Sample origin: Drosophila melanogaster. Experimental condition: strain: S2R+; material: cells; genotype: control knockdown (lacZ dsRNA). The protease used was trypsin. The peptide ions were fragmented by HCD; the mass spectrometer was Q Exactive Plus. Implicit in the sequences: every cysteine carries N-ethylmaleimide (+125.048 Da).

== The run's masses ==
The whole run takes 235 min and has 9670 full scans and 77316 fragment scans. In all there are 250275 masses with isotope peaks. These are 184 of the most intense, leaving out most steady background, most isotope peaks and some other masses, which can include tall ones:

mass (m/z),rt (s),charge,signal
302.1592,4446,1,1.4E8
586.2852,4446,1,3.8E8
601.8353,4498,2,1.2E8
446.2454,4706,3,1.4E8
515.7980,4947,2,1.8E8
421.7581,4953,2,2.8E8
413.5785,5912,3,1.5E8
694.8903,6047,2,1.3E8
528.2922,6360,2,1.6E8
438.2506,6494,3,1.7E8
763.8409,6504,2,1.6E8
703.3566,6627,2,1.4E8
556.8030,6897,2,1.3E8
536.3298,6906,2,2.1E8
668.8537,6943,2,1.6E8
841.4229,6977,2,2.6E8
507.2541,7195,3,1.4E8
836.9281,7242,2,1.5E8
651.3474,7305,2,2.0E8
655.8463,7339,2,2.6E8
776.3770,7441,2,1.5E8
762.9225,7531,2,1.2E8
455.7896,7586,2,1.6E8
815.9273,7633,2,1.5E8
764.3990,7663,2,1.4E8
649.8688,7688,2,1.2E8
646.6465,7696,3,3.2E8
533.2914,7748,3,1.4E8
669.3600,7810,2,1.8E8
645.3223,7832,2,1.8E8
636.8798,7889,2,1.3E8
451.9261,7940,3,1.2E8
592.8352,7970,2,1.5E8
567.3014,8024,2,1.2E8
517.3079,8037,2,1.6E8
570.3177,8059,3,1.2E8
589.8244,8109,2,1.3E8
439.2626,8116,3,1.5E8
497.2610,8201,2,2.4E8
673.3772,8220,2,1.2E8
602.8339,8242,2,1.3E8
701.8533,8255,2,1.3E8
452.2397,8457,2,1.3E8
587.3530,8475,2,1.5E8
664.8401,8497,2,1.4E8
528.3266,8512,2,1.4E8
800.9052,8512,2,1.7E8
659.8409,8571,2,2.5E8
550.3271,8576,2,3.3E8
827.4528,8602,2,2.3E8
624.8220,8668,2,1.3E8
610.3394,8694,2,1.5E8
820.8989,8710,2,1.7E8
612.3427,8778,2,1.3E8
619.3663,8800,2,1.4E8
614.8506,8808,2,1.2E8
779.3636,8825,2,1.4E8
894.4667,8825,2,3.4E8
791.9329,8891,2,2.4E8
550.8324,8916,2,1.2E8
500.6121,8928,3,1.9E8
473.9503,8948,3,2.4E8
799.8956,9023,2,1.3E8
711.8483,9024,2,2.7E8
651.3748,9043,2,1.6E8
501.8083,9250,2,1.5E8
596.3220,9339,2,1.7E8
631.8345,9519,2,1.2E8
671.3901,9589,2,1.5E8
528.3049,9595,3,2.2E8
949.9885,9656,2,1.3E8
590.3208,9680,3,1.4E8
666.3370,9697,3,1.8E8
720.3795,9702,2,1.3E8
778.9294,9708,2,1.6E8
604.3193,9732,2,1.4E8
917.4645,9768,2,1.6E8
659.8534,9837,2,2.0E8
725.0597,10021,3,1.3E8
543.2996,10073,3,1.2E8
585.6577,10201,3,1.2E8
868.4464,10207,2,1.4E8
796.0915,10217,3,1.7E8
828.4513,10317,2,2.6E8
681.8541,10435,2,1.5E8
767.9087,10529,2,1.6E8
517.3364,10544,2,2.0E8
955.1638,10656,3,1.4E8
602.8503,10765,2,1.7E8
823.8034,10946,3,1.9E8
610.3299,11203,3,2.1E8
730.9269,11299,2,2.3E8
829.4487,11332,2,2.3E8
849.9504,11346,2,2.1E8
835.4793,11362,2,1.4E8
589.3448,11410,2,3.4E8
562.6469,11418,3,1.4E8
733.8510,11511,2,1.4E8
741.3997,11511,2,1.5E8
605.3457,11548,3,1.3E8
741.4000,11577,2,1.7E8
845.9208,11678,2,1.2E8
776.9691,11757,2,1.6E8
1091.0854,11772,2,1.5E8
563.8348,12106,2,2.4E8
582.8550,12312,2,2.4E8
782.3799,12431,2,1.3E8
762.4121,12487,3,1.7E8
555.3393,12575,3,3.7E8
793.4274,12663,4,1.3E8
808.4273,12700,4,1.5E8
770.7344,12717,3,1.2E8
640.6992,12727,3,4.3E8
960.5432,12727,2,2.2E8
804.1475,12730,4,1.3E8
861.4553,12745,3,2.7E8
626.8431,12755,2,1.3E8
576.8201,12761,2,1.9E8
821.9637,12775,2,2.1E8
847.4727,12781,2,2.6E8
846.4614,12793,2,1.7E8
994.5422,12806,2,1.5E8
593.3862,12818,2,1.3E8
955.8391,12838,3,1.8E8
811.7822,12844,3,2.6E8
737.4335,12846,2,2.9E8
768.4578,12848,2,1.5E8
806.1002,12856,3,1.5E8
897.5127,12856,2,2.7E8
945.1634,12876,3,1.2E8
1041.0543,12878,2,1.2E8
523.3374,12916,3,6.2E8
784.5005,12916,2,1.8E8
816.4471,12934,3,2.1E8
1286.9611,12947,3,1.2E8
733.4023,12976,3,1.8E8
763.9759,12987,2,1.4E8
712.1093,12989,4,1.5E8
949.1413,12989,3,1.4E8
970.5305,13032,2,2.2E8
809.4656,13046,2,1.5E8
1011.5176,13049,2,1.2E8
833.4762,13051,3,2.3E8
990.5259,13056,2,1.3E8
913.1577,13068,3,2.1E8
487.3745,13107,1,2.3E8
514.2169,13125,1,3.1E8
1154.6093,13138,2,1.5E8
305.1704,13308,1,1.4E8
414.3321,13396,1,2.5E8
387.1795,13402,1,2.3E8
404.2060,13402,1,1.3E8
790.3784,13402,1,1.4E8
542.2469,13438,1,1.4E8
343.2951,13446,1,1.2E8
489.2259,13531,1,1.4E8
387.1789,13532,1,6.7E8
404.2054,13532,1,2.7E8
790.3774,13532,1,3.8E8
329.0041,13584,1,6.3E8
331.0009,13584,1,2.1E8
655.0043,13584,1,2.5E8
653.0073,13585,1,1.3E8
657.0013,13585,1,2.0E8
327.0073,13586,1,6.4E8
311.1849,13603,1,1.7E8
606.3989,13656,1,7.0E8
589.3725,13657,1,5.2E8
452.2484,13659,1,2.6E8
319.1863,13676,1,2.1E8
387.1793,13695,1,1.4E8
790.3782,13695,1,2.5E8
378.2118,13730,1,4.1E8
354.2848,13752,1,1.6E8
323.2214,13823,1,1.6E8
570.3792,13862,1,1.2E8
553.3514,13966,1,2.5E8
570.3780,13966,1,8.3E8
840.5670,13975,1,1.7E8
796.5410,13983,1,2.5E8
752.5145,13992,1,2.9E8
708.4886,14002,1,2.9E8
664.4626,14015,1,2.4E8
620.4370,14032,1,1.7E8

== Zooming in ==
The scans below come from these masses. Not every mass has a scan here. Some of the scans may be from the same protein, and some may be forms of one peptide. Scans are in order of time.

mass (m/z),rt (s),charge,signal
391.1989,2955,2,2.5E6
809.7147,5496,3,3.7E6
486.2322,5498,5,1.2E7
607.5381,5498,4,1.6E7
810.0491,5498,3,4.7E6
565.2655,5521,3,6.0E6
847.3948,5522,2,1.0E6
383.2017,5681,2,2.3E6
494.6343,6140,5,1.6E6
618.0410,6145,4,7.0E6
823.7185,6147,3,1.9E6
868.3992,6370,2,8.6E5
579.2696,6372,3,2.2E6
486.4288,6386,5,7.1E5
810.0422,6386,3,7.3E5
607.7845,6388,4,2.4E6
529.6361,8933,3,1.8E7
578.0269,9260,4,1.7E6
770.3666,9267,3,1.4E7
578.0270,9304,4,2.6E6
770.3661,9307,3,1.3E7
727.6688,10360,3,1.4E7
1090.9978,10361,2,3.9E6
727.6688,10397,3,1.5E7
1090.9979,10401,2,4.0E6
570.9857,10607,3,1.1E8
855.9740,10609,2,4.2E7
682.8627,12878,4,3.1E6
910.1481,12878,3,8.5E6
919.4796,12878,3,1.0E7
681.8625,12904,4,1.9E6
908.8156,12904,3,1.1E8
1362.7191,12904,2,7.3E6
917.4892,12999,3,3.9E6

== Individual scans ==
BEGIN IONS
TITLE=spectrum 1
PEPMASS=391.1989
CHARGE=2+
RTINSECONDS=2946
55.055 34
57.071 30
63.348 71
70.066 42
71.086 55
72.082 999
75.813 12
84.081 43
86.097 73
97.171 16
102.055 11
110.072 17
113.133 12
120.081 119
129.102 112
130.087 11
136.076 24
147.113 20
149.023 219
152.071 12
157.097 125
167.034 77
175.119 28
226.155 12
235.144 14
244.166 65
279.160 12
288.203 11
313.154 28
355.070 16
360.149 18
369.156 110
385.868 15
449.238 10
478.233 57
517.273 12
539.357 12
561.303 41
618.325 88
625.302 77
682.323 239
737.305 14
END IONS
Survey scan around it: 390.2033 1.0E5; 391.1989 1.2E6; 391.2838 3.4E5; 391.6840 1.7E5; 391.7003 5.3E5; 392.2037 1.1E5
Potential peptides:
  VGFSM(+15.99)PK	very high, 99%
Peak annotations: 72.08 (imm. V); 682.32 (y6); 157.10 (b2); 120.08 (imm. F); 129.10 (a2); 618.33 (y6-CH4SO); 625.30 (y5); 244.17 (y2); 478.23 (y4); 84.08 (imm. K-NH3); 70.07 (imm. P); 561.30 (y5-CH4SO); 313.15 (y5²⁺); 147.11 (y1); 226.16 (y2-H2O); 130.09 (y1-NH3)

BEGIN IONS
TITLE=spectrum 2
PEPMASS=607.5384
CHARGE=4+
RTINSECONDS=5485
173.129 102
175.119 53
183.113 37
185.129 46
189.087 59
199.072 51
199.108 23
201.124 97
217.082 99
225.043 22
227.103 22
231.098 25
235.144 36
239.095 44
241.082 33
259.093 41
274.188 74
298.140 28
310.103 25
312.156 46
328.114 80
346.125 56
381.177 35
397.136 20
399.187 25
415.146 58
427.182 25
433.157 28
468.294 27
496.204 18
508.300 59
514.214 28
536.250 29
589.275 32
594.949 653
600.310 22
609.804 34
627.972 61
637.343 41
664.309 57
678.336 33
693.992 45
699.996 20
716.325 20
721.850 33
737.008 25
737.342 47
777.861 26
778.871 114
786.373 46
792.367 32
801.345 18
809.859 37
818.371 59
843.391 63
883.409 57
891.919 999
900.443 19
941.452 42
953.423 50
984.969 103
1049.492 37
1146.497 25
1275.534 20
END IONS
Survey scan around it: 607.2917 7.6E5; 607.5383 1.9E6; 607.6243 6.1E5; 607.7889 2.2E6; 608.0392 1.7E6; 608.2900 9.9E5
Potential peptides:
  LSEESVPENSHYFRDEPHVR	very high, 99%
Peak annotations: 891.92 (y14²⁺); 594.95 (y14³⁺); 778.87 (y12²⁺); 984.97 (y16²⁺); 173.13 (a2); 217.08 (internal SE); 201.12 (b2); 328.11 (internal SEE-H2O); 274.19 (y2); 843.39 (y13²⁺); 627.97 (y15³⁺); 508.30 (y4); 189.09 (internal SE-CO); 883.41 (y14-NH3²⁺); 346.13 (internal SEE); 175.12 (y1); 199.07 (internal SE-H2O); 312.16 (b3-H2O); 941.45 (y15²⁺); 259.09 (internal EE); 637.34 (y5); 183.11 (b2-H2O); 1049.49 (y17²⁺); 609.80 (y9²⁺); 721.85 (y11²⁺); 241.08 (internal EE-H2O); 678.34 (y10²⁺); 433.16 (internal SEES); 231.10 (internal EE-CO); 199.11 (internal PE-CO); 227.10 (internal PE); 700.00 (y17³⁺)
Probable second peptide in the scan: ALFGHLNM(+15.99)QQQM(+15.99)DVR [z=3] - 185.13 (b2); 536.25 (y4); 664.31 (y5); 792.37 (y6); 900.44 (b8)

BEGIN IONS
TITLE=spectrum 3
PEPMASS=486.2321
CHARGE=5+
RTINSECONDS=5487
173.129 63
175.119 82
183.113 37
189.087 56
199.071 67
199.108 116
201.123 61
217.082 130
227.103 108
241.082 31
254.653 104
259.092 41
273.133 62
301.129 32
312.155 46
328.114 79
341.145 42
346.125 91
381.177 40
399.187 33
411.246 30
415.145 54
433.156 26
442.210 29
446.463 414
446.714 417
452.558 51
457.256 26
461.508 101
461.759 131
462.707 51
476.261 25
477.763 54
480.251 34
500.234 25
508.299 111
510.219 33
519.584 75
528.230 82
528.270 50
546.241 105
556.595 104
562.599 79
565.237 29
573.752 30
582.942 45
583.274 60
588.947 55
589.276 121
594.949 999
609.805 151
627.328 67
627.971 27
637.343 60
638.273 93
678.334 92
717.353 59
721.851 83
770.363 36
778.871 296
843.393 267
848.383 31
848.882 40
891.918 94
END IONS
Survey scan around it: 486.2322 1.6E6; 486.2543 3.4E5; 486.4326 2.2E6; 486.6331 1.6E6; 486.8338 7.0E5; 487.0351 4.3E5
Same neutral mass as scan 2, in a different charge state and at about the same time. Recurring here: that scan's y9²⁺, y10²⁺, y11²⁺, y12²⁺, y13²⁺, y14²⁺, y14³⁺ and y15³⁺.
Potential peptides:
  LSEESVPENSHYFRDEPHVR	very high, 99%
Peak annotations: 594.95 (y14³⁺); 778.87 (y12²⁺); 843.39 (y13²⁺); 609.81 (y9²⁺); 217.08 (internal SE); 199.11 (internal PE-CO); 508.30 (y4); 227.10 (internal PE); 546.24 (b5); 254.65 (y4²⁺); 891.92 (y14²⁺); 678.33 (y10²⁺); 346.13 (internal SEE); 721.85 (y11²⁺); 175.12 (y1); 528.23 (b5-H2O); 562.60 (y13³⁺); 328.11 (internal SEE-H2O); 519.58 (y12³⁺); 199.07 (internal SE-H2O); 173.13 (a2); 273.13 (internal HY-CO); 201.12 (b2); 637.34 (y5); 189.09 (internal SE-CO); 452.56 (y10³⁺); 528.27 (y8²⁺); 312.16 (b3-H2O); 341.15 (internal PEN); 259.09 (internal EE); 183.11 (b2-H2O); 770.36 (y12-NH3²⁺); 301.13 (internal HY); 241.08 (internal EE-H2O); 411.25 (y3); 565.24 (internal PENSH); 627.97 (y15³⁺); 433.16 (internal SEES)

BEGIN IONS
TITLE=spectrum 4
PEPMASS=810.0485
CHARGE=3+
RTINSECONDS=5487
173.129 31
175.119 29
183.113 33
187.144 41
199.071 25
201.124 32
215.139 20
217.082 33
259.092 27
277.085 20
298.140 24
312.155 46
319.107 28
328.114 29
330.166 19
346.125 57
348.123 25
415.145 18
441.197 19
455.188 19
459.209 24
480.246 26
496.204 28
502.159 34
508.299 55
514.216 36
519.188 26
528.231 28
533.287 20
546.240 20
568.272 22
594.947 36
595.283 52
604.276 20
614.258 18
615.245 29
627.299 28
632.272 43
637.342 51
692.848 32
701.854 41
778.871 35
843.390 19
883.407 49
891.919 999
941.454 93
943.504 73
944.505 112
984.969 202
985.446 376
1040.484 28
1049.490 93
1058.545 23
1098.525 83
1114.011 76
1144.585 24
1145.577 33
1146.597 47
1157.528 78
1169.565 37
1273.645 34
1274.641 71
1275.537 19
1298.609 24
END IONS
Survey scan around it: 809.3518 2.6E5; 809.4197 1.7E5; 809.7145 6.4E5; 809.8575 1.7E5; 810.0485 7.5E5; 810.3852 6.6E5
Potential peptides:
  LSEESVPENSHYFRDEPHVR isolated at M+1	very high, 99%
Peak annotations: 891.92 (y14²⁺); 985.45 (b9); 984.97 (y16²⁺); 941.45 (y15²⁺); 1049.49 (y17²⁺); 1157.53 (y19²⁺); 1114.01 (y18²⁺); 346.13 (internal SEE); 508.30 (y4); 637.34 (y5); 883.41 (y14-NH3²⁺); 312.16 (b3-H2O); 778.87 (y12²⁺); 217.08 (internal SE); 183.11 (b2-H2O); 201.12 (b2); 173.13 (a2); 328.11 (internal SEE-H2O); 175.12 (y1); 627.30 (b6-H2O); 1040.48 (y17-H2O²⁺); 528.23 (b5-H2O); 259.09 (internal EE); 199.07 (internal SE-H2O); 459.21 (b4); 546.24 (b5); 843.39 (y13²⁺); 441.20 (b4-H2O); 330.17 (b3)

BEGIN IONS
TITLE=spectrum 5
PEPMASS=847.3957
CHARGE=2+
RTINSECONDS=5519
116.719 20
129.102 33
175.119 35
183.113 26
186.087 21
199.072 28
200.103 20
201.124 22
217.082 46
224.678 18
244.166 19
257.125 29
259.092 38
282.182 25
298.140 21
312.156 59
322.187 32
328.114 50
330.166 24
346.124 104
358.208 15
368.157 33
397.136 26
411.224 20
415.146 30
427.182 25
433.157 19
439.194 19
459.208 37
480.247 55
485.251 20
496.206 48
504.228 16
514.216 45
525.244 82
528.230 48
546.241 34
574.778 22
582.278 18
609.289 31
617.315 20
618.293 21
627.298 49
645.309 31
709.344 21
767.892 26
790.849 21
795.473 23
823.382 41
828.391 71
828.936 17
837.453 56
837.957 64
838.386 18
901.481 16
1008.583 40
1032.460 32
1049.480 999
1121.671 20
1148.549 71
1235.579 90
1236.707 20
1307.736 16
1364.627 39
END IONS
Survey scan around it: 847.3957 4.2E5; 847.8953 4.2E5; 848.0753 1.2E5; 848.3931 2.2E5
Relative to scan 3, the neutral mass is about 733.35 Da lighter. The peaks in common include that scan's b2, b5 and y1. Shifted by that mass, divided by the ion's charge: that scan's y14²⁺ to 525.24 (y8²⁺ here).
Potential peptides:
  LSEESVPENSHYFR	very high, 99%
Peak annotations: 1049.48 (y8); 346.12 (internal SEE); 1235.58 (y10); 525.24 (y8²⁺); 1148.55 (y9); 312.16 (b3-H2O); 328.11 (internal SEE-H2O); 627.30 (b6-H2O); 528.23 (b5-H2O); 217.08 (internal SE); 823.38 (y6); 1364.63 (y11); 259.09 (internal EE); 459.21 (b4); 175.12 (y1); 546.24 (b5); 1032.46 (y8-NH3); 322.19 (y2); 609.29 (y10-H2O²⁺); 645.31 (b6); 199.07 (internal SE-H2O); 183.11 (b2-H2O); 330.17 (b3); 574.78 (y9²⁺); 201.12 (b2); 618.29 (y10²⁺); 709.34 (y5); 790.85 (y13²⁺); 617.32 (a6); 485.25 (y3); 433.16 (internal SEES); 838.39 (precursor-H2O²⁺)

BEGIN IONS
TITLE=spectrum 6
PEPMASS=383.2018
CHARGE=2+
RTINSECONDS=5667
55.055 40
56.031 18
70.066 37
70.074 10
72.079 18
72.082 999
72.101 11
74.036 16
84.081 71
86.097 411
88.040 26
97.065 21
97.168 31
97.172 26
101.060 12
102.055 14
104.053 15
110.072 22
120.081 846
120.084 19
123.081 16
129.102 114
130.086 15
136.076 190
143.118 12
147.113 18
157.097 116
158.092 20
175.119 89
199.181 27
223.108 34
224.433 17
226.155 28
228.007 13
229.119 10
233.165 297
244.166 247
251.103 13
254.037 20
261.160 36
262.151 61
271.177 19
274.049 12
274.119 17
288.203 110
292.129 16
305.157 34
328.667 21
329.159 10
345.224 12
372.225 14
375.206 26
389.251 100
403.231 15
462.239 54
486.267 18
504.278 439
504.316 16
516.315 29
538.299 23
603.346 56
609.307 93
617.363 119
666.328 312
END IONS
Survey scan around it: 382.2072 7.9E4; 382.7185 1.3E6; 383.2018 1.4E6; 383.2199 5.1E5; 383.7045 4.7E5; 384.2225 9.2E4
Against scan 1, the neutral mass is about 15.99 Da lighter. Shared peaks include scan 1's b2, y1 and y2. Shifted by that mass, divided by the ion's charge: that scan's y4 to 462.24, y5 to 609.31, y5²⁺ to 305.16, y6 to 666.33.
Potential peptides:
  VGFSMPK	very high, 99%
Peak annotations: 72.08 (imm. V); 120.08 (imm. F); 666.33 (y6); 244.17 (y2); 157.10 (b2); 129.10 (a2); 609.31 (y5); 84.08 (imm. K-NH3); 462.24 (y4); 70.07 (imm. P); 223.11 (y4-NH3²⁺); 305.16 (y5²⁺); 226.16 (y2-H2O); 375.21 (y3); 147.11 (y1); 274.12 (internal GFS-H2O); 292.13 (internal GFS); 130.09 (y1-NH3); 104.05 (imm. M)

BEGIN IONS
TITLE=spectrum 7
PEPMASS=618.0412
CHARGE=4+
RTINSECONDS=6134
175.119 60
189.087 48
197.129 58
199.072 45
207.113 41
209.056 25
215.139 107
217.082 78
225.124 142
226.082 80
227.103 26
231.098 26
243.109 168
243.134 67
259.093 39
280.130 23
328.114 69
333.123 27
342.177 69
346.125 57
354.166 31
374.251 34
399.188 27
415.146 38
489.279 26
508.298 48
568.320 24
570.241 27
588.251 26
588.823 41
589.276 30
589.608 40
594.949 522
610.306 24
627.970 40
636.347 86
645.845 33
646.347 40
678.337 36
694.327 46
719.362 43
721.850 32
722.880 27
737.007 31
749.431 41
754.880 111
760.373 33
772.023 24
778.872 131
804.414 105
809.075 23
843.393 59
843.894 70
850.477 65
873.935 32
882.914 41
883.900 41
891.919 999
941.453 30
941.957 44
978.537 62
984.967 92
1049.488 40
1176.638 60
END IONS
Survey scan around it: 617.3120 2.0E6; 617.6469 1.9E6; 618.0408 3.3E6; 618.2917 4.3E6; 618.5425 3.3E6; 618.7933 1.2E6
Relative to scan 2, this peptide measures about 42.01 Da heavier. Recurring here: scan 2's y12²⁺, y13²⁺, y14²⁺, y14³⁺, y15²⁺, y15³⁺, y16²⁺ and y17²⁺. Moved by the same mass: that scan's b2 to 243.13.
Potential peptides:
  (+42.01)-LSEESVPENSHYFRDEPHVR	high, 85%
Peak annotations: 891.92 (y14²⁺); 594.95 (y14³⁺); 225.12 (b2-H2O); 778.87 (y12²⁺); 215.14 (a2); 984.97 (y16²⁺); 217.08 (internal SE); 843.89 (y13²⁺ 13C); 328.11 (internal SEE-H2O); 243.13 (b2); 175.12 (y1); 843.39 (y13²⁺); 197.13 (internal VP); 346.13 (internal SEE); 508.30 (y4); 189.09 (internal SE-CO); 199.07 (internal SE-H2O); 941.96 (y15²⁺ 13C); 882.91 (y14-H2O²⁺); 1049.49 (y17²⁺); 627.97 (y15³⁺); 259.09 (internal EE); 678.34 (y10²⁺); 721.85 (y11²⁺); 354.17 (b3-H2O); 941.45 (y15²⁺); 570.24 (b5-H2O); 227.10 (internal PE); 588.25 (b5); 231.10 (internal EE-CO); 772.02 (y19³⁺)

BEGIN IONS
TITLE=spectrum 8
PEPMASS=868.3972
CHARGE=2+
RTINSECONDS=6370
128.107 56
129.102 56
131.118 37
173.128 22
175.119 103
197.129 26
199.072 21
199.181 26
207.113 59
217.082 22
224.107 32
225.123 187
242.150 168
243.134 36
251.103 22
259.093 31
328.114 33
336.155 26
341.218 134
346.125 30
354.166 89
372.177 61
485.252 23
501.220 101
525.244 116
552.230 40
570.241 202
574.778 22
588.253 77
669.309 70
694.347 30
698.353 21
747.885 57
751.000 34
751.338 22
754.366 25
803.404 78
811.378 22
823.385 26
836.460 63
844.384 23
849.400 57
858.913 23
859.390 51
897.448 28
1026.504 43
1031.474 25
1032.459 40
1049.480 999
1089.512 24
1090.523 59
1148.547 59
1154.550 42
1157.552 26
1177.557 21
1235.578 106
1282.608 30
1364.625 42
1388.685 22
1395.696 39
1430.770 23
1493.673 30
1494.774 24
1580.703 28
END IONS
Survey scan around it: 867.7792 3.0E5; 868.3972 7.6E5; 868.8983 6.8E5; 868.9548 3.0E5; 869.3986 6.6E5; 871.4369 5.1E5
Against scan 5, this peptide measures about 42.00 Da heavier. Shared peaks include scan 5's y3, y6, y8, y8²⁺, y9, y9²⁺, y10 and y11. Shifted by that mass: that scan's b2 to 243.13, b3 to 372.18, b4 to 501.22, b5 to 588.25.
Potential peptides:
  (+42.01)-LSEESVPENSHYFR	high, 90%
Peak annotations: 1049.48 (y8); 570.24 (b5-H2O); 225.12 (b2-H2O); 525.24 (y8²⁺); 1235.58 (y10); 175.12 (y1); 501.22 (b4); 354.17 (b3-H2O); 588.25 (b5); 669.31 (b6-H2O); 372.18 (b3); 1148.55 (y9); 128.11 (a1); 859.39 (precursor-H2O²⁺); 1364.63 (y11); 1032.46 (y8-NH3); 243.13 (b2); 328.11 (internal SEE-H2O); 259.09 (internal EE); 346.13 (internal SEE); 1493.67 (y12); 1580.70 (y13); 197.13 (internal VP); 823.39 (y6); 1031.47 (y8-H2O); 485.25 (y3); 574.78 (y9²⁺); 217.08 (internal SE); 199.07 (internal SE-H2O)

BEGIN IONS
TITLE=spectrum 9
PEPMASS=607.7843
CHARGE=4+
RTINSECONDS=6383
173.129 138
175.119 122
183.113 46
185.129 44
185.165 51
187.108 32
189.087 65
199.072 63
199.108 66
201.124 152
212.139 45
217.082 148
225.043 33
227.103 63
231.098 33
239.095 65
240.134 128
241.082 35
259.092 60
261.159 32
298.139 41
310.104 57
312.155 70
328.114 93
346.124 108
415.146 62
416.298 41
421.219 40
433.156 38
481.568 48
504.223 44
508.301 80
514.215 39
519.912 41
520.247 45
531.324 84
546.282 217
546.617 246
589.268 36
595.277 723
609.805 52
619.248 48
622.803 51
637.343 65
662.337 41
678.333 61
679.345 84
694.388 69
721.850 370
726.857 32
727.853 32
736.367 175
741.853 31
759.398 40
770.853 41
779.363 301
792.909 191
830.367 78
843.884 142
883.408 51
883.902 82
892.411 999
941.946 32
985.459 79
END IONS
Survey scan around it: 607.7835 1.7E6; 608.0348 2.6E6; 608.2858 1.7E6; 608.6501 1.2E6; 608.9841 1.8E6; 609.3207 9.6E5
Against scan 2, the neutral mass is about 0.98 Da heavier. Shared peaks include scan 2's b2, y1, y4, y5, y9²⁺, y10²⁺ and y11²⁺. Shifted by that mass, divided by the ion's charge: that scan's y12²⁺ to 779.36, y13²⁺ to 843.88, y14²⁺ to 892.41, y14³⁺ to 595.28, y15²⁺ to 941.95.
Potential peptides:
  LSEESVPEN(+0.98)SHYFRDEPHVR	very high, 99%
Peak annotations: 892.41 (y14²⁺); 595.28 (y14³⁺); 721.85 (y11²⁺); 779.36 (y12²⁺); 201.12 (b2); 217.08 (internal SE); 843.88 (y13²⁺); 173.13 (a2); 175.12 (y1); 346.12 (internal SEE); 328.11 (internal SEE-H2O); 883.90 (y14-NH3²⁺); 508.30 (y4); 985.46 (y16²⁺); 830.37 (b14-NH3²⁺); 312.16 (b3-H2O); 199.11 (internal PE-CO); 637.34 (y5); 189.09 (internal SE-CO); 199.07 (internal SE-H2O); 227.10 (internal PE); 678.33 (y10²⁺); 259.09 (internal EE); 609.81 (y9²⁺); 883.41 (y14-H2O²⁺); 481.57 (y11³⁺); 183.11 (b2-H2O); 520.25 (y12³⁺ 13C); 519.91 (y12³⁺); 770.85 (y12-NH3²⁺); 433.16 (internal SEES); 241.08 (internal EE-H2O); 231.10 (internal EE-CO); 187.11 (internal SV); 941.95 (y15²⁺)

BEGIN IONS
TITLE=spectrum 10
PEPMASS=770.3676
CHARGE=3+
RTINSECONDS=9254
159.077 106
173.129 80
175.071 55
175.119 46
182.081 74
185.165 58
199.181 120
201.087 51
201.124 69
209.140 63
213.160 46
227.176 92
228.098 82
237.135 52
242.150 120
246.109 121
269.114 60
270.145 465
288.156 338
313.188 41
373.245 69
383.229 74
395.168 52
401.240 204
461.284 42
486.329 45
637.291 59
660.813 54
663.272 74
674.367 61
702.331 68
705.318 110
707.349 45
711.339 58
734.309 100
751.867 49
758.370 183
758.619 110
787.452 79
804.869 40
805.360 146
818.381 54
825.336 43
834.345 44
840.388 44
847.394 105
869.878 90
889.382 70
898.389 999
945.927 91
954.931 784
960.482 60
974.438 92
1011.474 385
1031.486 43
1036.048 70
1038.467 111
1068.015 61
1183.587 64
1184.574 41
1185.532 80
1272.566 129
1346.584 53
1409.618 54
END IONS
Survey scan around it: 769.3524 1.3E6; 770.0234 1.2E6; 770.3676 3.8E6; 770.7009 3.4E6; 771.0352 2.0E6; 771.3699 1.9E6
Potential peptides:
  SSLLLGEAEHSFGYCETGRK	very high, 99%
Peak annotations: 898.39 (y15²⁺); 954.93 (y16²⁺); 270.15 (b3-H2O); 1011.47 (y17²⁺); 288.16 (b3); 401.24 (b4); 805.36 (y13²⁺); 1272.57 (y10); 199.18 (internal LL-CO); 1038.47 (y8); 705.32 (y11²⁺); 159.08 (internal TG); 227.18 (internal LL); 945.93 (y16-H2O²⁺); 869.88 (y14²⁺); 173.13 (internal SL-CO); 1185.53 (y9); 383.23 (b4-H2O); 889.38 (y15-H2O²⁺); 373.25 (a4); 201.12 (internal SL); 1068.02 (y18²⁺); 175.07 (b2); 818.38 (y6); 1409.62 (y11); 201.09 (internal EA); 461.28 (y4)

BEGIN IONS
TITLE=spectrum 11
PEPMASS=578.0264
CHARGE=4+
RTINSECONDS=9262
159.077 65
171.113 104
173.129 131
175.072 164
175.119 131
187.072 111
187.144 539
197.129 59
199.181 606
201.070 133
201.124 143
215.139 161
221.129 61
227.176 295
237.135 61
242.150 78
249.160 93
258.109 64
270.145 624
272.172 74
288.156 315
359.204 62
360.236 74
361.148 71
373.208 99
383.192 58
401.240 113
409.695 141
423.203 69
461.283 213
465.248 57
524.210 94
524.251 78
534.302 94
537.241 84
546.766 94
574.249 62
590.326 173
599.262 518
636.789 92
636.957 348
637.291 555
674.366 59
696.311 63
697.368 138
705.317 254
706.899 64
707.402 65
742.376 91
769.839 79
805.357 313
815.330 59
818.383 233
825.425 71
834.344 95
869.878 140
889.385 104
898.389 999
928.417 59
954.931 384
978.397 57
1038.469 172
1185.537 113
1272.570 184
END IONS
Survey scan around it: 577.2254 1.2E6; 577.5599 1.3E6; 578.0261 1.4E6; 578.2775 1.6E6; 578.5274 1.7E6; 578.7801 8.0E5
Same neutral mass as scan 10, at another charge and at about the same time. Shared peaks include scan 10's y8, y9, y10, y11²⁺, y13²⁺, y14²⁺, y15²⁺ and y16²⁺.
Potential peptides:
  SSLLLGEAEHSFGYCETGRK	very high, 99%
Peak annotations: 898.39 (y15²⁺); 270.15 (b3-H2O); 199.18 (internal LL-CO); 637.29 (y16³⁺ 13C); 599.26 (y15³⁺); 954.93 (y16²⁺); 636.96 (y16³⁺); 288.16 (b3); 805.36 (y13²⁺); 227.18 (internal LL); 705.32 (y11²⁺); 818.38 (y6); 461.28 (y4); 1272.57 (y10); 590.33 (y5); 1038.47 (y8); 175.07 (b2); 201.12 (internal SL); 409.70 (y6²⁺); 869.88 (y14²⁺); 173.13 (internal SL-CO); 401.24 (b4); 1185.54 (y9); 187.07 (internal GE); 889.39 (y15-H2O²⁺); 171.11 (internal LG); 636.79 (y10²⁺); 537.24 (y13³⁺); 769.84 (y12²⁺); 360.24 (y3); 159.08 (internal TG); 258.11 (internal GEA); 696.31 (y11-H2O²⁺)

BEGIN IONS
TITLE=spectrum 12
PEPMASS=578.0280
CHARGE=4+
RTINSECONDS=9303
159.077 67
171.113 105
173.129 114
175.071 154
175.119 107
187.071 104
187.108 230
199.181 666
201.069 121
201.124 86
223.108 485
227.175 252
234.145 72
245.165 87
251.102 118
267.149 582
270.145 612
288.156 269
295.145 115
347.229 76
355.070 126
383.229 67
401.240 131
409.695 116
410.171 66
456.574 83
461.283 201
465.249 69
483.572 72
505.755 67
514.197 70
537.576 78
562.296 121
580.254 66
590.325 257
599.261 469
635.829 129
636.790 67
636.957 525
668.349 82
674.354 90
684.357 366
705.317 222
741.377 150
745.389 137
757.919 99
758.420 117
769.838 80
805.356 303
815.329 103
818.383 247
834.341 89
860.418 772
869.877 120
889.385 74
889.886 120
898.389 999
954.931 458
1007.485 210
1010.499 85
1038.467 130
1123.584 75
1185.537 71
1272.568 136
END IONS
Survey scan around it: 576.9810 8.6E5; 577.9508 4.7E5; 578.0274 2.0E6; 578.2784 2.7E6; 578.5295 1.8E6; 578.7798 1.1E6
Same neutral mass as scan 10, at another charge. Shared peaks include that scan's y8, y9, y10, y11²⁺, y13²⁺, y14²⁺, y15²⁺ and y16²⁺.
Potential peptides:
  SSLLLGEAEHSFGYCETGRK	very high, 99%
Peak annotations: 898.39 (y15²⁺); 199.18 (internal LL-CO); 270.15 (b3-H2O); 636.96 (y16³⁺); 599.26 (y15³⁺); 954.93 (y16²⁺); 805.36 (y13²⁺); 288.16 (b3); 590.33 (y5); 227.18 (internal LL); 818.38 (y6); 705.32 (y11²⁺); 461.28 (y4); 175.07 (b2); 1272.57 (y10); 401.24 (b4); 1038.47 (y8); 889.89 (y15-H2O²⁺ 13C); 869.88 (y14²⁺); 409.70 (y6²⁺); 173.13 (internal SL-CO); 171.11 (internal LG); 187.07 (internal GE); 201.12 (internal SL); 769.84 (y12²⁺); 889.39 (y15-H2O²⁺); 1185.54 (y9); 159.08 (internal TG); 636.79 (y10²⁺); 383.23 (b4-H2O); 580.25 (y14³⁺)

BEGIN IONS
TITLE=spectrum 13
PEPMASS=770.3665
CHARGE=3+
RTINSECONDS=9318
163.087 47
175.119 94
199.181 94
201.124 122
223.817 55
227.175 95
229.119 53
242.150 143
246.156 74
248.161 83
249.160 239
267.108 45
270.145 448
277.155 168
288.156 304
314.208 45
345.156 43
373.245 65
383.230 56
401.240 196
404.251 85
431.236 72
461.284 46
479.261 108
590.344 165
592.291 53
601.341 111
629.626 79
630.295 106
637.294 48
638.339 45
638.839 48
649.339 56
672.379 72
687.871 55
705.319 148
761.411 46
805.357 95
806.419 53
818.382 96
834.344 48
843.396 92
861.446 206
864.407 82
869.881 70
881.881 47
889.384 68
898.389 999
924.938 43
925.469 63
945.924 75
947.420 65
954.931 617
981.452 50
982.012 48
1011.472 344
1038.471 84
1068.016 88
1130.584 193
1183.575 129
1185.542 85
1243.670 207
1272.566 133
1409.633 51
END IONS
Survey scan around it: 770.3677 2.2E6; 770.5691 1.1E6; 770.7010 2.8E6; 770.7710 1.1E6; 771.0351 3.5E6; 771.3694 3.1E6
The same neutral mass as scan 11, in a different charge state. Recurring here: that scan's y8, y9, y10, y11²⁺, y13²⁺, y14²⁺, y15²⁺ and y16²⁺.
Potential peptides:
  SSLLLGEAEHSFGYCETGRK	very high, 99%
Peak annotations: 898.39 (y15²⁺); 954.93 (y16²⁺); 270.15 (b3-H2O); 1011.47 (y17²⁺); 288.16 (b3); 401.24 (b4); 705.32 (y11²⁺); 1272.57 (y10); 201.12 (internal SL); 818.38 (y6); 805.36 (y13²⁺); 227.18 (internal LL); 199.18 (internal LL-CO); 1068.02 (y18²⁺); 1185.54 (y9); 1038.47 (y8); 945.92 (y16-H2O²⁺); 869.88 (y14²⁺); 889.38 (y15-H2O²⁺); 373.25 (a4); 383.23 (b4-H2O); 1409.63 (y11); 981.45 (y7); 461.28 (y4); 267.11 (internal EH); 314.21 (internal SLL)

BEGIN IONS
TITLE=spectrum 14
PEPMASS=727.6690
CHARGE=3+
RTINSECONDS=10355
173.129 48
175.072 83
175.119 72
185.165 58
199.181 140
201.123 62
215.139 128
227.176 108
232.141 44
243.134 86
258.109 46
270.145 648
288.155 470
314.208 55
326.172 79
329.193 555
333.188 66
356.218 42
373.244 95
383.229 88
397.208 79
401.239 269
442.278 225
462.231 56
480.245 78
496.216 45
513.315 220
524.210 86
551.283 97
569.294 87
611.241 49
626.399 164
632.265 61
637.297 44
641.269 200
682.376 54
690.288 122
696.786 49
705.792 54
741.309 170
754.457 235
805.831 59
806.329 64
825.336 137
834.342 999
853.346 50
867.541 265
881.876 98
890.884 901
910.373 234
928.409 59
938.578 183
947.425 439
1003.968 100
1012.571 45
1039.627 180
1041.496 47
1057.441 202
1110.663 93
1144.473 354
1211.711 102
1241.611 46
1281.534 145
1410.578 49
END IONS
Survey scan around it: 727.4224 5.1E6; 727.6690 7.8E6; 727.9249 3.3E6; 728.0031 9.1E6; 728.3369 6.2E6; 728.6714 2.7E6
Compared with scan 11, the neutral mass is about 128.09 Da lighter. The peaks in common include scan 11's b2, b3 and b4. Moved by the same mass: scan 11's y3 to 232.14 (y2 here), y4 to 333.19 (y3 here), y5 to 462.23 (y4 here), y6 to 690.29 (y5 here), y8 to 910.37 (y7 here).
Potential peptides:
  SSLLLGEAEHSFGYCETGR	very high, 99%
Peak annotations: 834.34 (y14²⁺); 890.88 (y15²⁺); 270.15 (b3-H2O); 288.16 (b3); 947.43 (y16²⁺); 1144.47 (y9); 401.24 (b4); 910.37 (y7); 1057.44 (y8); 641.27 (y10²⁺); 741.31 (y12²⁺); 1281.53 (y10); 199.18 (internal LL-CO); 825.34 (y14-H2O²⁺); 690.29 (y5); 227.18 (internal LL); 1003.97 (y17²⁺); 881.88 (y15-H2O²⁺); 373.24 (a4); 383.23 (b4-H2O); 175.07 (b2); 175.12 (y1); 333.19 (y3); 806.33 (y13²⁺ 13C); 201.12 (internal SL); 632.27 (y10-H2O²⁺); 805.83 (y13²⁺); 462.23 (y4); 314.21 (internal SLL); 682.38 (b7-H2O); 705.79 (y11²⁺); 853.35 (y6); 696.79 (y11-H2O²⁺); 1410.58 (y11); 173.13 (internal SL-CO); 258.11 (internal GEA); 232.14 (y2)
Probable second peptide in the scan: ELTATALQIALPGR [z=2] - 243.13 (b2); 329.19 (y3); 442.28 (y4); 513.32 (y5); 626.40 (y6); 754.46 (y7); 867.54 (y8); 938.58 (y9); 1012.57 (b10); 1039.63 (y10); 1110.66 (y11); 1211.71 (y12)

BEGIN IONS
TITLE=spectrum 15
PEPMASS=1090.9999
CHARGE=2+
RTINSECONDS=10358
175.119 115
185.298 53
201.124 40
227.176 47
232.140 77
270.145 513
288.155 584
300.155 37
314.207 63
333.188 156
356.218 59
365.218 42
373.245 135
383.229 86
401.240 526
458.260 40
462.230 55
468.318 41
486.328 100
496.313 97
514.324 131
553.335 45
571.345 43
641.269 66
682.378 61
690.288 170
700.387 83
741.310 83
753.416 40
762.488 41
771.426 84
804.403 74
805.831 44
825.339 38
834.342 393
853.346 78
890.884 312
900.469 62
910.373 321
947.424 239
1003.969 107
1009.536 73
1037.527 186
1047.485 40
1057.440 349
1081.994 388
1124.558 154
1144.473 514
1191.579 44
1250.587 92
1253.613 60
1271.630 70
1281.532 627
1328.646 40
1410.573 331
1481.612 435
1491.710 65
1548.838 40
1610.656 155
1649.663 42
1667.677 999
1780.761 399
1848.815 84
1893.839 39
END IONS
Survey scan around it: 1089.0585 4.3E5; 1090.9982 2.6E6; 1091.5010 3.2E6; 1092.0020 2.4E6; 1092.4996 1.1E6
The same neutral mass as scan 14, at another charge and at about the same time. Shared peaks include scan 14's y10²⁺, y11, y12²⁺, y13²⁺, y14²⁺, y15²⁺, y16²⁺ and y17²⁺.
Potential peptides:
  SSLLLGEAEHSFGYCETGR	very high, 99%
Peak annotations: 1667.68 (y14); 1281.53 (y10); 288.16 (b3); 401.24 (b4); 1144.47 (y9); 270.15 (b3-H2O); 1481.61 (y12); 1780.76 (y15); 834.34 (y14²⁺); 1081.99 (precursor-H2O²⁺); 1057.44 (y8); 1410.57 (y11); 910.37 (y7); 890.88 (y15²⁺); 947.42 (y16²⁺); 1037.53 (b10); 690.29 (y5); 333.19 (y3); 1610.66 (y13); 1124.56 (b11); 373.25 (a4); 514.32 (b5); 175.12 (y1); 1003.97 (y17²⁺); 486.33 (a5); 496.31 (b5-H2O); 383.23 (b4-H2O); 771.43 (b8); 1848.82 (b16); 700.39 (b7); 741.31 (y12²⁺); 853.35 (y6); 232.14 (y2); 1009.54 (a10); 1271.63 (b12); 641.27 (y10²⁺); 1491.71 (b14); 314.21 (internal SLL); 900.47 (b9); 682.38 (b7-H2O); 1253.61 (b12-H2O); 462.23 (y4); 227.18 (internal LL); 553.34 (b6-H2O); 805.83 (y13²⁺); 571.35 (b6); 1649.66 (y14-H2O); 201.12 (internal SL); 1047.49 (y18²⁺); 1328.65 (b13); 753.42 (b8-H2O); 1893.84 (y16); 825.34 (y14-H2O²⁺); 300.16 (internal LGE)

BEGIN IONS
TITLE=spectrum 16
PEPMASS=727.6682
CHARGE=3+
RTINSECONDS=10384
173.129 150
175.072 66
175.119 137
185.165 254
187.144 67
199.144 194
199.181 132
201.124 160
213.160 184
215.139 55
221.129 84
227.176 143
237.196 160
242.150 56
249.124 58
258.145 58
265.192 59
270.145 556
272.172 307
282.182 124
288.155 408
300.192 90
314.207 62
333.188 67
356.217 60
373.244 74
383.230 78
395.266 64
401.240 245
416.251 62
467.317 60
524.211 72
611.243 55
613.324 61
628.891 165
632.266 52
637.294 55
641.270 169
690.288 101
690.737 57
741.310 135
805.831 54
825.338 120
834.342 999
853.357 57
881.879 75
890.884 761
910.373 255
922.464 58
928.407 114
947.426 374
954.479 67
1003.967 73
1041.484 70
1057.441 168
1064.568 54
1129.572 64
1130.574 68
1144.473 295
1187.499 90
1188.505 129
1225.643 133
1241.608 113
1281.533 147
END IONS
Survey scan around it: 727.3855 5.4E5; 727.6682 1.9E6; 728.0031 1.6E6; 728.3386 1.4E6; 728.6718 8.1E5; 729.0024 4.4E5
The same precursor as scan 14 and at about the same time. Shared peaks include scan 14's y10, y10²⁺, y12²⁺, y13²⁺, y14²⁺, y15²⁺, y16²⁺ and y17²⁺.
Potential peptides:
  SSLLLGEAEHSFGYCETGR	very high, 99%
Peak annotations: 834.34 (y14²⁺); 890.88 (y15²⁺); 270.15 (b3-H2O); 288.16 (b3); 947.43 (y16²⁺); 1144.47 (y9); 910.37 (y7); 401.24 (b4); 641.27 (y10²⁺); 1057.44 (y8); 201.12 (internal SL); 173.13 (internal SL-CO); 1281.53 (y10); 227.18 (internal LL); 175.12 (y1); 741.31 (y12²⁺); 199.18 (internal LL-CO); 825.34 (y14-H2O²⁺); 690.29 (y5); 383.23 (b4-H2O); 881.88 (y15-H2O²⁺); 373.24 (a4); 1003.97 (y17²⁺); 333.19 (y3); 175.07 (b2); 314.21 (internal SLL); 853.36 (y6); 805.83 (y13²⁺); 632.27 (y10-H2O²⁺)

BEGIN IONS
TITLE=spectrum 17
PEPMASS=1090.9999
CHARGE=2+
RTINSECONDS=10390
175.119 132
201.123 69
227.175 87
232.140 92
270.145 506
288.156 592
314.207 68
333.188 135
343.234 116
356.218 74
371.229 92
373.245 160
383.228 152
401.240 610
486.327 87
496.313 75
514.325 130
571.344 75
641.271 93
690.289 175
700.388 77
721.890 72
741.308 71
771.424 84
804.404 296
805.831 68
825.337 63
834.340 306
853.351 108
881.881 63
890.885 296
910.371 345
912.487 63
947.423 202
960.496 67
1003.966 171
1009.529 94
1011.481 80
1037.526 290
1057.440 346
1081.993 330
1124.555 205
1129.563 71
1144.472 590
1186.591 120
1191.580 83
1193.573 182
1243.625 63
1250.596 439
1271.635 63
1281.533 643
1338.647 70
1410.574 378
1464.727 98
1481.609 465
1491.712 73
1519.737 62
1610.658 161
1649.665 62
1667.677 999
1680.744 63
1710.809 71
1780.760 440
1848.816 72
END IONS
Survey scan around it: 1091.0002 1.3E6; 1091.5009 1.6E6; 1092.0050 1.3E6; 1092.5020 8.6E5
Same precursor as scan 15. Recurring here: that scan's y13, y13²⁺, y14, y14²⁺, y15, y15²⁺, y16²⁺ and y17²⁺.
Potential peptides:
  SSLLLGEAEHSFGYCETGR	very high, 99%
Peak annotations: 1667.68 (y14); 1281.53 (y10); 401.24 (b4); 288.16 (b3); 1144.47 (y9); 270.15 (b3-H2O); 1481.61 (y12); 1780.76 (y15); 1410.57 (y11); 1057.44 (y8); 910.37 (y7); 1081.99 (precursor-H2O²⁺); 834.34 (y14²⁺); 890.89 (y15²⁺); 1037.53 (b10); 1124.56 (b11); 947.42 (y16²⁺); 690.29 (y5); 1003.97 (y17²⁺); 1610.66 (y13); 373.25 (a4); 383.23 (b4-H2O); 333.19 (y3); 175.12 (y1); 514.33 (b5); 853.35 (y6); 1009.53 (a10); 641.27 (y10²⁺); 232.14 (y2); 486.33 (a5); 227.18 (internal LL); 771.42 (b8); 700.39 (b7); 496.31 (b5-H2O); 571.34 (b6); 1491.71 (b14); 1848.82 (b16); 741.31 (y12²⁺); 201.12 (internal SL); 314.21 (internal SLL); 805.83 (y13²⁺); 881.88 (y15-H2O²⁺); 1243.63 (a12); 825.34 (y14-H2O²⁺); 1271.64 (b12); 1649.67 (y14-H2O)

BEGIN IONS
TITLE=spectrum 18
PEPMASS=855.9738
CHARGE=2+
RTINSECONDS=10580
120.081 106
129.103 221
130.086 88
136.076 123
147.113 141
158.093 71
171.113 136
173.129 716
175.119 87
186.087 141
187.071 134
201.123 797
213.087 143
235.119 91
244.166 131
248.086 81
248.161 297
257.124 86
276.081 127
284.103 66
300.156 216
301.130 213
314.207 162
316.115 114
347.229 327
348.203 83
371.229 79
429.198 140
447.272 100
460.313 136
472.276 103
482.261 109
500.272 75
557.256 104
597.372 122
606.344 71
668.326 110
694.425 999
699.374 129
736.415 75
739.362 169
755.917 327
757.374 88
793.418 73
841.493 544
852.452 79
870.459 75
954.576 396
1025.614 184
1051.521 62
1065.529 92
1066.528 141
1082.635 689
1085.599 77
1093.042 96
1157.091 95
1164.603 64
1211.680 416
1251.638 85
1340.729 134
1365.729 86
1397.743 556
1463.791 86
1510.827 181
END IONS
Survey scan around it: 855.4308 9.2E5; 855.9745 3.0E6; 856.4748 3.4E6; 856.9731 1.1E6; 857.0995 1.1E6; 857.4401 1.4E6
Potential peptides:
  SILGEEGALFPHIVTK	very high, 99%
Peak annotations: 694.43 (y6); 201.12 (b2); 173.13 (a2); 1082.64 (y10); 1397.74 (y13); 841.49 (y7); 1211.68 (y11); 954.58 (y8); 347.23 (y3); 755.92 (y14²⁺); 248.16 (y2); 129.10 (y1-H2O); 300.16 (internal LGE); 1025.61 (y9); 1510.83 (y14); 739.36 (b8-H2O); 314.21 (b3); 147.11 (y1); 429.20 (internal LGEE); 460.31 (y4); 171.11 (internal LG); 187.07 (internal GE); 1340.73 (y12); 699.37 (y13²⁺); 597.37 (y5); 316.12 (internal GEE); 668.33 (b7-H2O); 482.26 (b5-H2O); 120.08 (imm. F); 472.28 (a5); 447.27 (internal PHIV); 235.12 (internal PH); 130.09 (y1-NH3); 757.37 (b8); 1463.79 (b14); 1251.64 (b12); 348.20 (internal PHI); 371.23 (b4); 852.45 (b9-H2O); 870.46 (b9); 500.27 (b5); 606.34 (y11²⁺)

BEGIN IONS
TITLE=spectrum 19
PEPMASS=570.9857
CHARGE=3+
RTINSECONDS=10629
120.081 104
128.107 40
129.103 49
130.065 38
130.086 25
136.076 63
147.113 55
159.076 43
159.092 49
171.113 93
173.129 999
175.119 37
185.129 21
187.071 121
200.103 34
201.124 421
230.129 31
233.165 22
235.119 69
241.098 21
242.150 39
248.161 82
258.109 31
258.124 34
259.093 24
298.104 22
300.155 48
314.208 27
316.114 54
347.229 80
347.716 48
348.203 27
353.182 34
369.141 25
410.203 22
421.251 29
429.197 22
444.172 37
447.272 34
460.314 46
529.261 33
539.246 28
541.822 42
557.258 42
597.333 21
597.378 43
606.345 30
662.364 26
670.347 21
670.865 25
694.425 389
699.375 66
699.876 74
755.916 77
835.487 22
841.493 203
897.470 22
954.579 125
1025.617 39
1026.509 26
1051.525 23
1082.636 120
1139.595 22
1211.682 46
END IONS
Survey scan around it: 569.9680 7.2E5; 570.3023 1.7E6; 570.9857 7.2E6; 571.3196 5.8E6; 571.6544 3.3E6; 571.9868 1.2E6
The same neutral mass as scan 18, in a different charge state. Recurring here: scan 18's y7, y8, y9, y10, y11, y11²⁺, y13²⁺ and y14²⁺.
Potential peptides:
  SILGEEGALFPHIVTK	very high, 99%
Peak annotations: 173.13 (a2); 201.12 (b2); 694.43 (y6); 841.49 (y7); 954.58 (y8); 187.07 (internal GE); 1082.64 (y10); 120.08 (imm. F); 171.11 (internal LG); 248.16 (y2); 347.23 (y3); 755.92 (y14²⁺); 699.88 (y13²⁺ 13C); 235.12 (internal PH); 699.38 (y13²⁺); 147.11 (y1); 316.11 (internal GEE); 129.10 (y1-H2O); 347.72 (y6²⁺); 300.16 (internal LGE); 1211.68 (y11); 460.31 (y4); 159.08 (internal GE-CO); 597.38 (y5); 541.82 (y10²⁺); 242.15 (internal GAL); 1025.62 (y9); 447.27 (internal PHIV); 258.11 (internal EGA); 606.35 (y11²⁺); 421.25 (y7²⁺); 314.21 (b3); 348.20 (internal PHI); 670.87 (y12²⁺); 130.09 (y1-NH3); 259.09 (internal EE); 298.10 (internal GEE-H2O); 429.20 (internal LGEE); 597.33 (y11-H2O²⁺); 185.13 (internal AL)

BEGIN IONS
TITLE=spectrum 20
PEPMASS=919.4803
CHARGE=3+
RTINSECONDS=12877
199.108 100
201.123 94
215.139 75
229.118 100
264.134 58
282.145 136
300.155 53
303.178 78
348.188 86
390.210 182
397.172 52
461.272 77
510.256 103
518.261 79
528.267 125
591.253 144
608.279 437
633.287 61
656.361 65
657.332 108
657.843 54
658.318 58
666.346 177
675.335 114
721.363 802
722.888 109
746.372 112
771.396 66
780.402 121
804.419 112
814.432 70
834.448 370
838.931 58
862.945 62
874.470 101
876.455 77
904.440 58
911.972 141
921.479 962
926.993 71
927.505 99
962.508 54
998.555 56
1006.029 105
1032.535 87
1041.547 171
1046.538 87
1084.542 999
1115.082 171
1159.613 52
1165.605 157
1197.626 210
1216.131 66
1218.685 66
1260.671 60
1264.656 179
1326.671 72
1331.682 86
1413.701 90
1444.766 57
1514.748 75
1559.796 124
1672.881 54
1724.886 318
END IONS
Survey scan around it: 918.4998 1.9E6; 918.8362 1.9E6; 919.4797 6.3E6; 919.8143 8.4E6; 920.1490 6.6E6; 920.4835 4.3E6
Potential peptides:
  IDPTTFASAKPLTSEIYSLIW(+31.99)SGAR	high, 90%
Peak annotations: 1084.54 (y9); 921.48 (y8); 721.36 (y6); 608.28 (y5); 834.45 (y7); 1724.89 (y15); 1197.63 (y10); 390.21 (y4); 1264.66 (y23²⁺); 1041.55 (y19²⁺); 1115.08 (y20²⁺); 1165.61 (y21²⁺); 591.25 (y5-NH3); 282.15 (internal PTT-H2O); 528.27 (b5); 1559.80 (b15); 780.40 (b15²⁺); 675.34 (b6); 746.37 (b7); 1006.03 (y18²⁺); 510.26 (b5-H2O); 229.12 (b2); 199.11 (internal PT); 201.12 (a2); 1413.70 (y12); 1032.54 (b10); 518.26 (internal PTTFA); 303.18 (y3); 1514.75 (y13); 215.14 (internal LT); 1326.67 (y11); 926.99 (y16²⁺); 1216.13 (y22²⁺); 771.40 (b15-H2O²⁺); 862.95 (y15²⁺); 904.44 (b9); 962.51 (y17²⁺); 1672.88 (b16); 300.16 (internal PTT)

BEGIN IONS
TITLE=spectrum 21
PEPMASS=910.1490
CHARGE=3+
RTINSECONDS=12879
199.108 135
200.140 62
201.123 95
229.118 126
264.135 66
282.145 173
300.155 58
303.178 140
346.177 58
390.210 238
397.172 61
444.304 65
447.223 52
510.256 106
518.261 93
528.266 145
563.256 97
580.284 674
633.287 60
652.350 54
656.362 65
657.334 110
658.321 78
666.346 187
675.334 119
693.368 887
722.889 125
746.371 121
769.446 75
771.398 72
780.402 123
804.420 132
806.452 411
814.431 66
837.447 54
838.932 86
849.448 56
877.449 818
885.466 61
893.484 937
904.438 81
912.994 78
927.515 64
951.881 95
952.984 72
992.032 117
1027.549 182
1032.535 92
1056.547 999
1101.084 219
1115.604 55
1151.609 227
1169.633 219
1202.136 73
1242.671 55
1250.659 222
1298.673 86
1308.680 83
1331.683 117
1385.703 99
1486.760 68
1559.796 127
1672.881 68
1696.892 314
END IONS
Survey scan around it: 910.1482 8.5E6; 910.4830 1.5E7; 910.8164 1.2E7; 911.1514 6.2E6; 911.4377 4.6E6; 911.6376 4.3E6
Relative to scan 20, the neutral mass is about 27.99 Da lighter. Recurring here: scan 20's b7, b9, b10, b15, b15²⁺, b16, y3 and y4. Moved by the same mass: scan 20's y5 to 580.28, y6 to 693.37, y7 to 806.45, y8 to 893.48, y9 to 1056.55.
Potential peptides:
  IDPTTFASAKPLTSEIYSLIW(+3.99)SGAR	high, 90%
Peak annotations: 1056.55 (y9); 893.48 (y8); 693.37 (y6); 580.28 (y5); 806.45 (y7); 1696.89 (y15); 390.21 (y4); 1151.61 (y21²⁺); 1250.66 (y23²⁺); 1169.63 (y10); 1101.08 (y20²⁺); 1027.55 (y19²⁺); 282.15 (internal PTT-H2O); 528.27 (b5); 303.18 (y3); 199.11 (internal PT); 1559.80 (b15); 229.12 (b2); 780.40 (b15²⁺); 746.37 (b7); 675.33 (b6); 992.03 (y18²⁺); 510.26 (b5-H2O); 1385.70 (y12); 563.26 (y5-NH3); 201.12 (a2); 518.26 (internal PTTFA); 1032.54 (b10); 1298.67 (y11); 904.44 (b9); 912.99 (y16²⁺); 1202.14 (y22²⁺); 952.98 (b18-H2O²⁺); 771.40 (b15-H2O²⁺); 1486.76 (y13); 1672.88 (b16); 200.14 (internal AK); 300.16 (internal PTT); 1242.67 (b12); 447.22 (internal PTTF)

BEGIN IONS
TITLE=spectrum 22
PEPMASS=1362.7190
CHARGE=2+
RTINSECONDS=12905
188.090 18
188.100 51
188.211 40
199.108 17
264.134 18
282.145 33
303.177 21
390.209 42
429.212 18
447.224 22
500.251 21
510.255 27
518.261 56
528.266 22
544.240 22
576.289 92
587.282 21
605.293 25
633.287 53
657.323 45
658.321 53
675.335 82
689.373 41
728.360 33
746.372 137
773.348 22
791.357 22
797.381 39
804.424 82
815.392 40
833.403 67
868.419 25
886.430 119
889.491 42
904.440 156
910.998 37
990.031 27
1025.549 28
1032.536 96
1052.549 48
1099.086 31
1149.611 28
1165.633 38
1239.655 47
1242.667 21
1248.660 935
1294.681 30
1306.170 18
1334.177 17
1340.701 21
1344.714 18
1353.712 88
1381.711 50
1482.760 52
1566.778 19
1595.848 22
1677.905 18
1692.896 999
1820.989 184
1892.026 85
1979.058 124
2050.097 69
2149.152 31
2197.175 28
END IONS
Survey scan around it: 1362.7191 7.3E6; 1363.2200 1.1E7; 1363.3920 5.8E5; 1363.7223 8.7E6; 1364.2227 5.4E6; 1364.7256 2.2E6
Relative to scan 21, this peptide measures about 4.00 Da lighter. Shared peaks include that scan's b5, b6, b7, b9, b10, b12, y3 and y4. Moved by the same mass: scan 21's y5 to 576.29, y6 to 689.37, y8 to 889.49, y9 to 1052.55, y10 to 1165.63.
Potential peptides:
  IDPTTFASAKPLTSEIYSLIWSGAR	very high, 99%
Peak annotations: 1692.90 (y15); 1248.66 (y23²⁺); 1820.99 (y16); 904.44 (b9); 746.37 (b7); 1979.06 (y18); 886.43 (b9-H2O); 1032.54 (b10); 576.29 (y5); 1353.71 (precursor-H2O²⁺); 1892.03 (y17); 675.34 (b6); 2050.10 (y19); 833.40 (b8); 518.26 (internal PTTFA); 1482.76 (y13); 1381.71 (y12); 1052.55 (y9); 1239.66 (y23-H2O²⁺); 657.32 (b6-H2O); 390.21 (y4); 889.49 (y8); 689.37 (y6); 815.39 (b8-H2O); 1165.63 (y10); 911.00 (y16²⁺); 728.36 (b7-H2O); 2149.15 (b20); 1099.09 (y20²⁺); 1294.68 (y11); 2197.18 (y20); 1149.61 (y21²⁺); 1025.55 (y19²⁺); 990.03 (y18²⁺); 510.26 (b5-H2O); 605.29 (internal PTTFAS); 1595.85 (y14); 528.27 (b5); 447.22 (internal PTTF); 1242.67 (b12); 303.18 (y3); 1306.17 (y24²⁺); 199.11 (internal PT)

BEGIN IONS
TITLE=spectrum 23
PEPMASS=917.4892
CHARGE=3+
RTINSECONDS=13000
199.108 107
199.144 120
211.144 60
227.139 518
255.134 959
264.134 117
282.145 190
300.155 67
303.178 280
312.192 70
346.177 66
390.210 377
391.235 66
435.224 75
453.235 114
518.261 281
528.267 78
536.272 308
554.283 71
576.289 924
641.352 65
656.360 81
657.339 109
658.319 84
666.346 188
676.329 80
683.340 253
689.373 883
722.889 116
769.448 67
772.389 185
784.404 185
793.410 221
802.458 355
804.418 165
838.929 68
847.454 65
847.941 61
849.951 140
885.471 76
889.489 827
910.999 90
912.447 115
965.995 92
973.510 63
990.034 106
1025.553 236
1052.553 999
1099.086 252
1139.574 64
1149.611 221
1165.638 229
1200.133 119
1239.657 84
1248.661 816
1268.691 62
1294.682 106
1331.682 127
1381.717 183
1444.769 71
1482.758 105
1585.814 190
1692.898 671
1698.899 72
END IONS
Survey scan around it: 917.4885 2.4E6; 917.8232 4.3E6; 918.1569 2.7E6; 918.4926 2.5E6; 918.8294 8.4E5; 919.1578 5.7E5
Relative to scan 22, this peptide measures about 26.02 Da heavier. The peaks in common include scan 22's y13, y15, y16²⁺, y18²⁺, y19²⁺, y20²⁺, y21²⁺ and y23²⁺. Shifted by that mass: scan 22's b5 to 554.28, b7 to 772.39, b12 to 1268.69.
Potential peptides:
  (+26.02)-IDPTTFASAKPLTSEIYSLIWSGAR	high, 85%
Peak annotations: 1052.55 (y9); 255.13 (b2); 576.29 (y5); 689.37 (y6); 889.49 (y8); 1248.66 (y23²⁺); 1692.90 (y15); 227.14 (a2); 390.21 (y4); 802.46 (y7); 536.27 (b5-H2O); 518.26 (internal PTTFA); 303.18 (y3); 683.34 (b6-H2O); 1099.09 (y20²⁺); 1025.55 (y19²⁺); 1165.64 (y10); 1149.61 (y21²⁺); 793.41 (b15²⁺); 282.15 (internal PTT-H2O); 1585.81 (b15); 784.40 (b15-H2O²⁺); 772.39 (b7); 1381.72 (y12); 849.95 (b16²⁺); 1200.13 (y22²⁺); 912.45 (b9-H2O); 453.24 (b4); 199.11 (internal PT); 990.03 (y18²⁺); 1294.68 (y11); 1482.76 (y13); 966.00 (b18-H2O²⁺); 911.00 (y16²⁺); 1239.66 (y23-H2O²⁺); 528.27 (internal PLTSE); 435.22 (b4-H2O); 1698.90 (b16); 554.28 (b5); 312.19 (internal PLT); 300.16 (internal PTT); 641.35 (internal PLTSEI); 1268.69 (b12); 211.14 (internal PL)

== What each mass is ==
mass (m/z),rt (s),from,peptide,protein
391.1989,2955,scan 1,VGFSM(+15.99)PK,"Uncharacterized protein, isoform C (E1JGL8)"
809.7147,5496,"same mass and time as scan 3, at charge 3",LSEESVPENSHYFRDEPHVR,"Uncharacterized protein, isoform C (E1JGL8)"
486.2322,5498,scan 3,LSEESVPENSHYFRDEPHVR,"Uncharacterized protein, isoform C (E1JGL8)"
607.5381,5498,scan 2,LSEESVPENSHYFRDEPHVR,"Uncharacterized protein, isoform C (E1JGL8)"
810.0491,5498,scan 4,LSEESVPENSHYFRDEPHVR isolated at M+1,"Uncharacterized protein, isoform C (E1JGL8)"
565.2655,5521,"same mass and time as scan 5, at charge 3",LSEESVPENSHYFR,"Uncharacterized protein, isoform C (E1JGL8)"
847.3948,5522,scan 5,LSEESVPENSHYFR,"Uncharacterized protein, isoform C (E1JGL8)"
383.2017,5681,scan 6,VGFSMPK,"Uncharacterized protein, isoform C (E1JGL8)"
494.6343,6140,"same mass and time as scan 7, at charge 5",(+42.01)-LSEESVPENSHYFRDEPHVR,"Uncharacterized protein, isoform C (E1JGL8)"
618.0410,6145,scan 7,(+42.01)-LSEESVPENSHYFRDEPHVR,"Uncharacterized protein, isoform C (E1JGL8)"
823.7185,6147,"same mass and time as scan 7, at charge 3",(+42.01)-LSEESVPENSHYFRDEPHVR,"Uncharacterized protein, isoform C (E1JGL8)"
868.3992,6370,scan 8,(+42.01)-LSEESVPENSHYFR,"Uncharacterized protein, isoform C (E1JGL8)"
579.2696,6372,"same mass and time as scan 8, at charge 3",(+42.01)-LSEESVPENSHYFR,"Uncharacterized protein, isoform C (E1JGL8)"
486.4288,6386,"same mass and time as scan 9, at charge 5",LSEESVPEN(+0.98)SHYFRDEPHVR,"Uncharacterized protein, isoform C (E1JGL8)"
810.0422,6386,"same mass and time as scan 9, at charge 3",LSEESVPEN(+0.98)SHYFRDEPHVR,"Uncharacterized protein, isoform C (E1JGL8)"
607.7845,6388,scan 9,LSEESVPEN(+0.98)SHYFRDEPHVR,"Uncharacterized protein, isoform C (E1JGL8)"
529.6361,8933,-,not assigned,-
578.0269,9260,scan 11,SSLLLGEAEHSFGYCETGRK,"Uncharacterized protein, isoform C (E1JGL8)"
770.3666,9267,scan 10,SSLLLGEAEHSFGYCETGRK,"Uncharacterized protein, isoform C (E1JGL8)"
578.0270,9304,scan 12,SSLLLGEAEHSFGYCETGRK,"Uncharacterized protein, isoform C (E1JGL8)"
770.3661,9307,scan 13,SSLLLGEAEHSFGYCETGRK,"Uncharacterized protein, isoform C (E1JGL8)"
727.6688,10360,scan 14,SSLLLGEAEHSFGYCETGR,"Uncharacterized protein, isoform C (E1JGL8)"
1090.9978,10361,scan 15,SSLLLGEAEHSFGYCETGR,"Uncharacterized protein, isoform C (E1JGL8)"
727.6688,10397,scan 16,SSLLLGEAEHSFGYCETGR,"Uncharacterized protein, isoform C (E1JGL8)"
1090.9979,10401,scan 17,SSLLLGEAEHSFGYCETGR,"Uncharacterized protein, isoform C (E1JGL8)"
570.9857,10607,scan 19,SILGEEGALFPHIVTK,"Uncharacterized protein, isoform C (E1JGL8)"
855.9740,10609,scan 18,SILGEEGALFPHIVTK,"Uncharacterized protein, isoform C (E1JGL8)"
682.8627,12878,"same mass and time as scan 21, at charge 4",IDPTTFASAKPLTSEIYSLIW(+3.99)SGAR,"Uncharacterized protein, isoform C (E1JGL8)"
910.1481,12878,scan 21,IDPTTFASAKPLTSEIYSLIW(+3.99)SGAR,"Uncharacterized protein, isoform C (E1JGL8)"
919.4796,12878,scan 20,IDPTTFASAKPLTSEIYSLIW(+31.99)SGAR,"Uncharacterized protein, isoform C (E1JGL8)"
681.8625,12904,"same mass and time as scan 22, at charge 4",IDPTTFASAKPLTSEIYSLIWSGAR,"Uncharacterized protein, isoform C (E1JGL8)"
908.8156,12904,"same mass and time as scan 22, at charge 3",IDPTTFASAKPLTSEIYSLIWSGAR,"Uncharacterized protein, isoform C (E1JGL8)"
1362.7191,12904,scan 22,IDPTTFASAKPLTSEIYSLIWSGAR,"Uncharacterized protein, isoform C (E1JGL8)"
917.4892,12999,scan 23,(+26.02)-IDPTTFASAKPLTSEIYSLIWSGAR,"Uncharacterized protein, isoform C (E1JGL8)"

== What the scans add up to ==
- Scans 1, 2, 3, 4, 5, 6, 7, 8, 9, 10, 11, 12, 13, 14, 15, 16, 17, 18, 19, 20, 21, 22 and 23: 7 peptides of Uncharacterized protein, isoform C (Dmel\CG30122, E1JGL8). These scans cover residues 313-337, 353-372, 376-402 and 452-467 of its 1272 residues.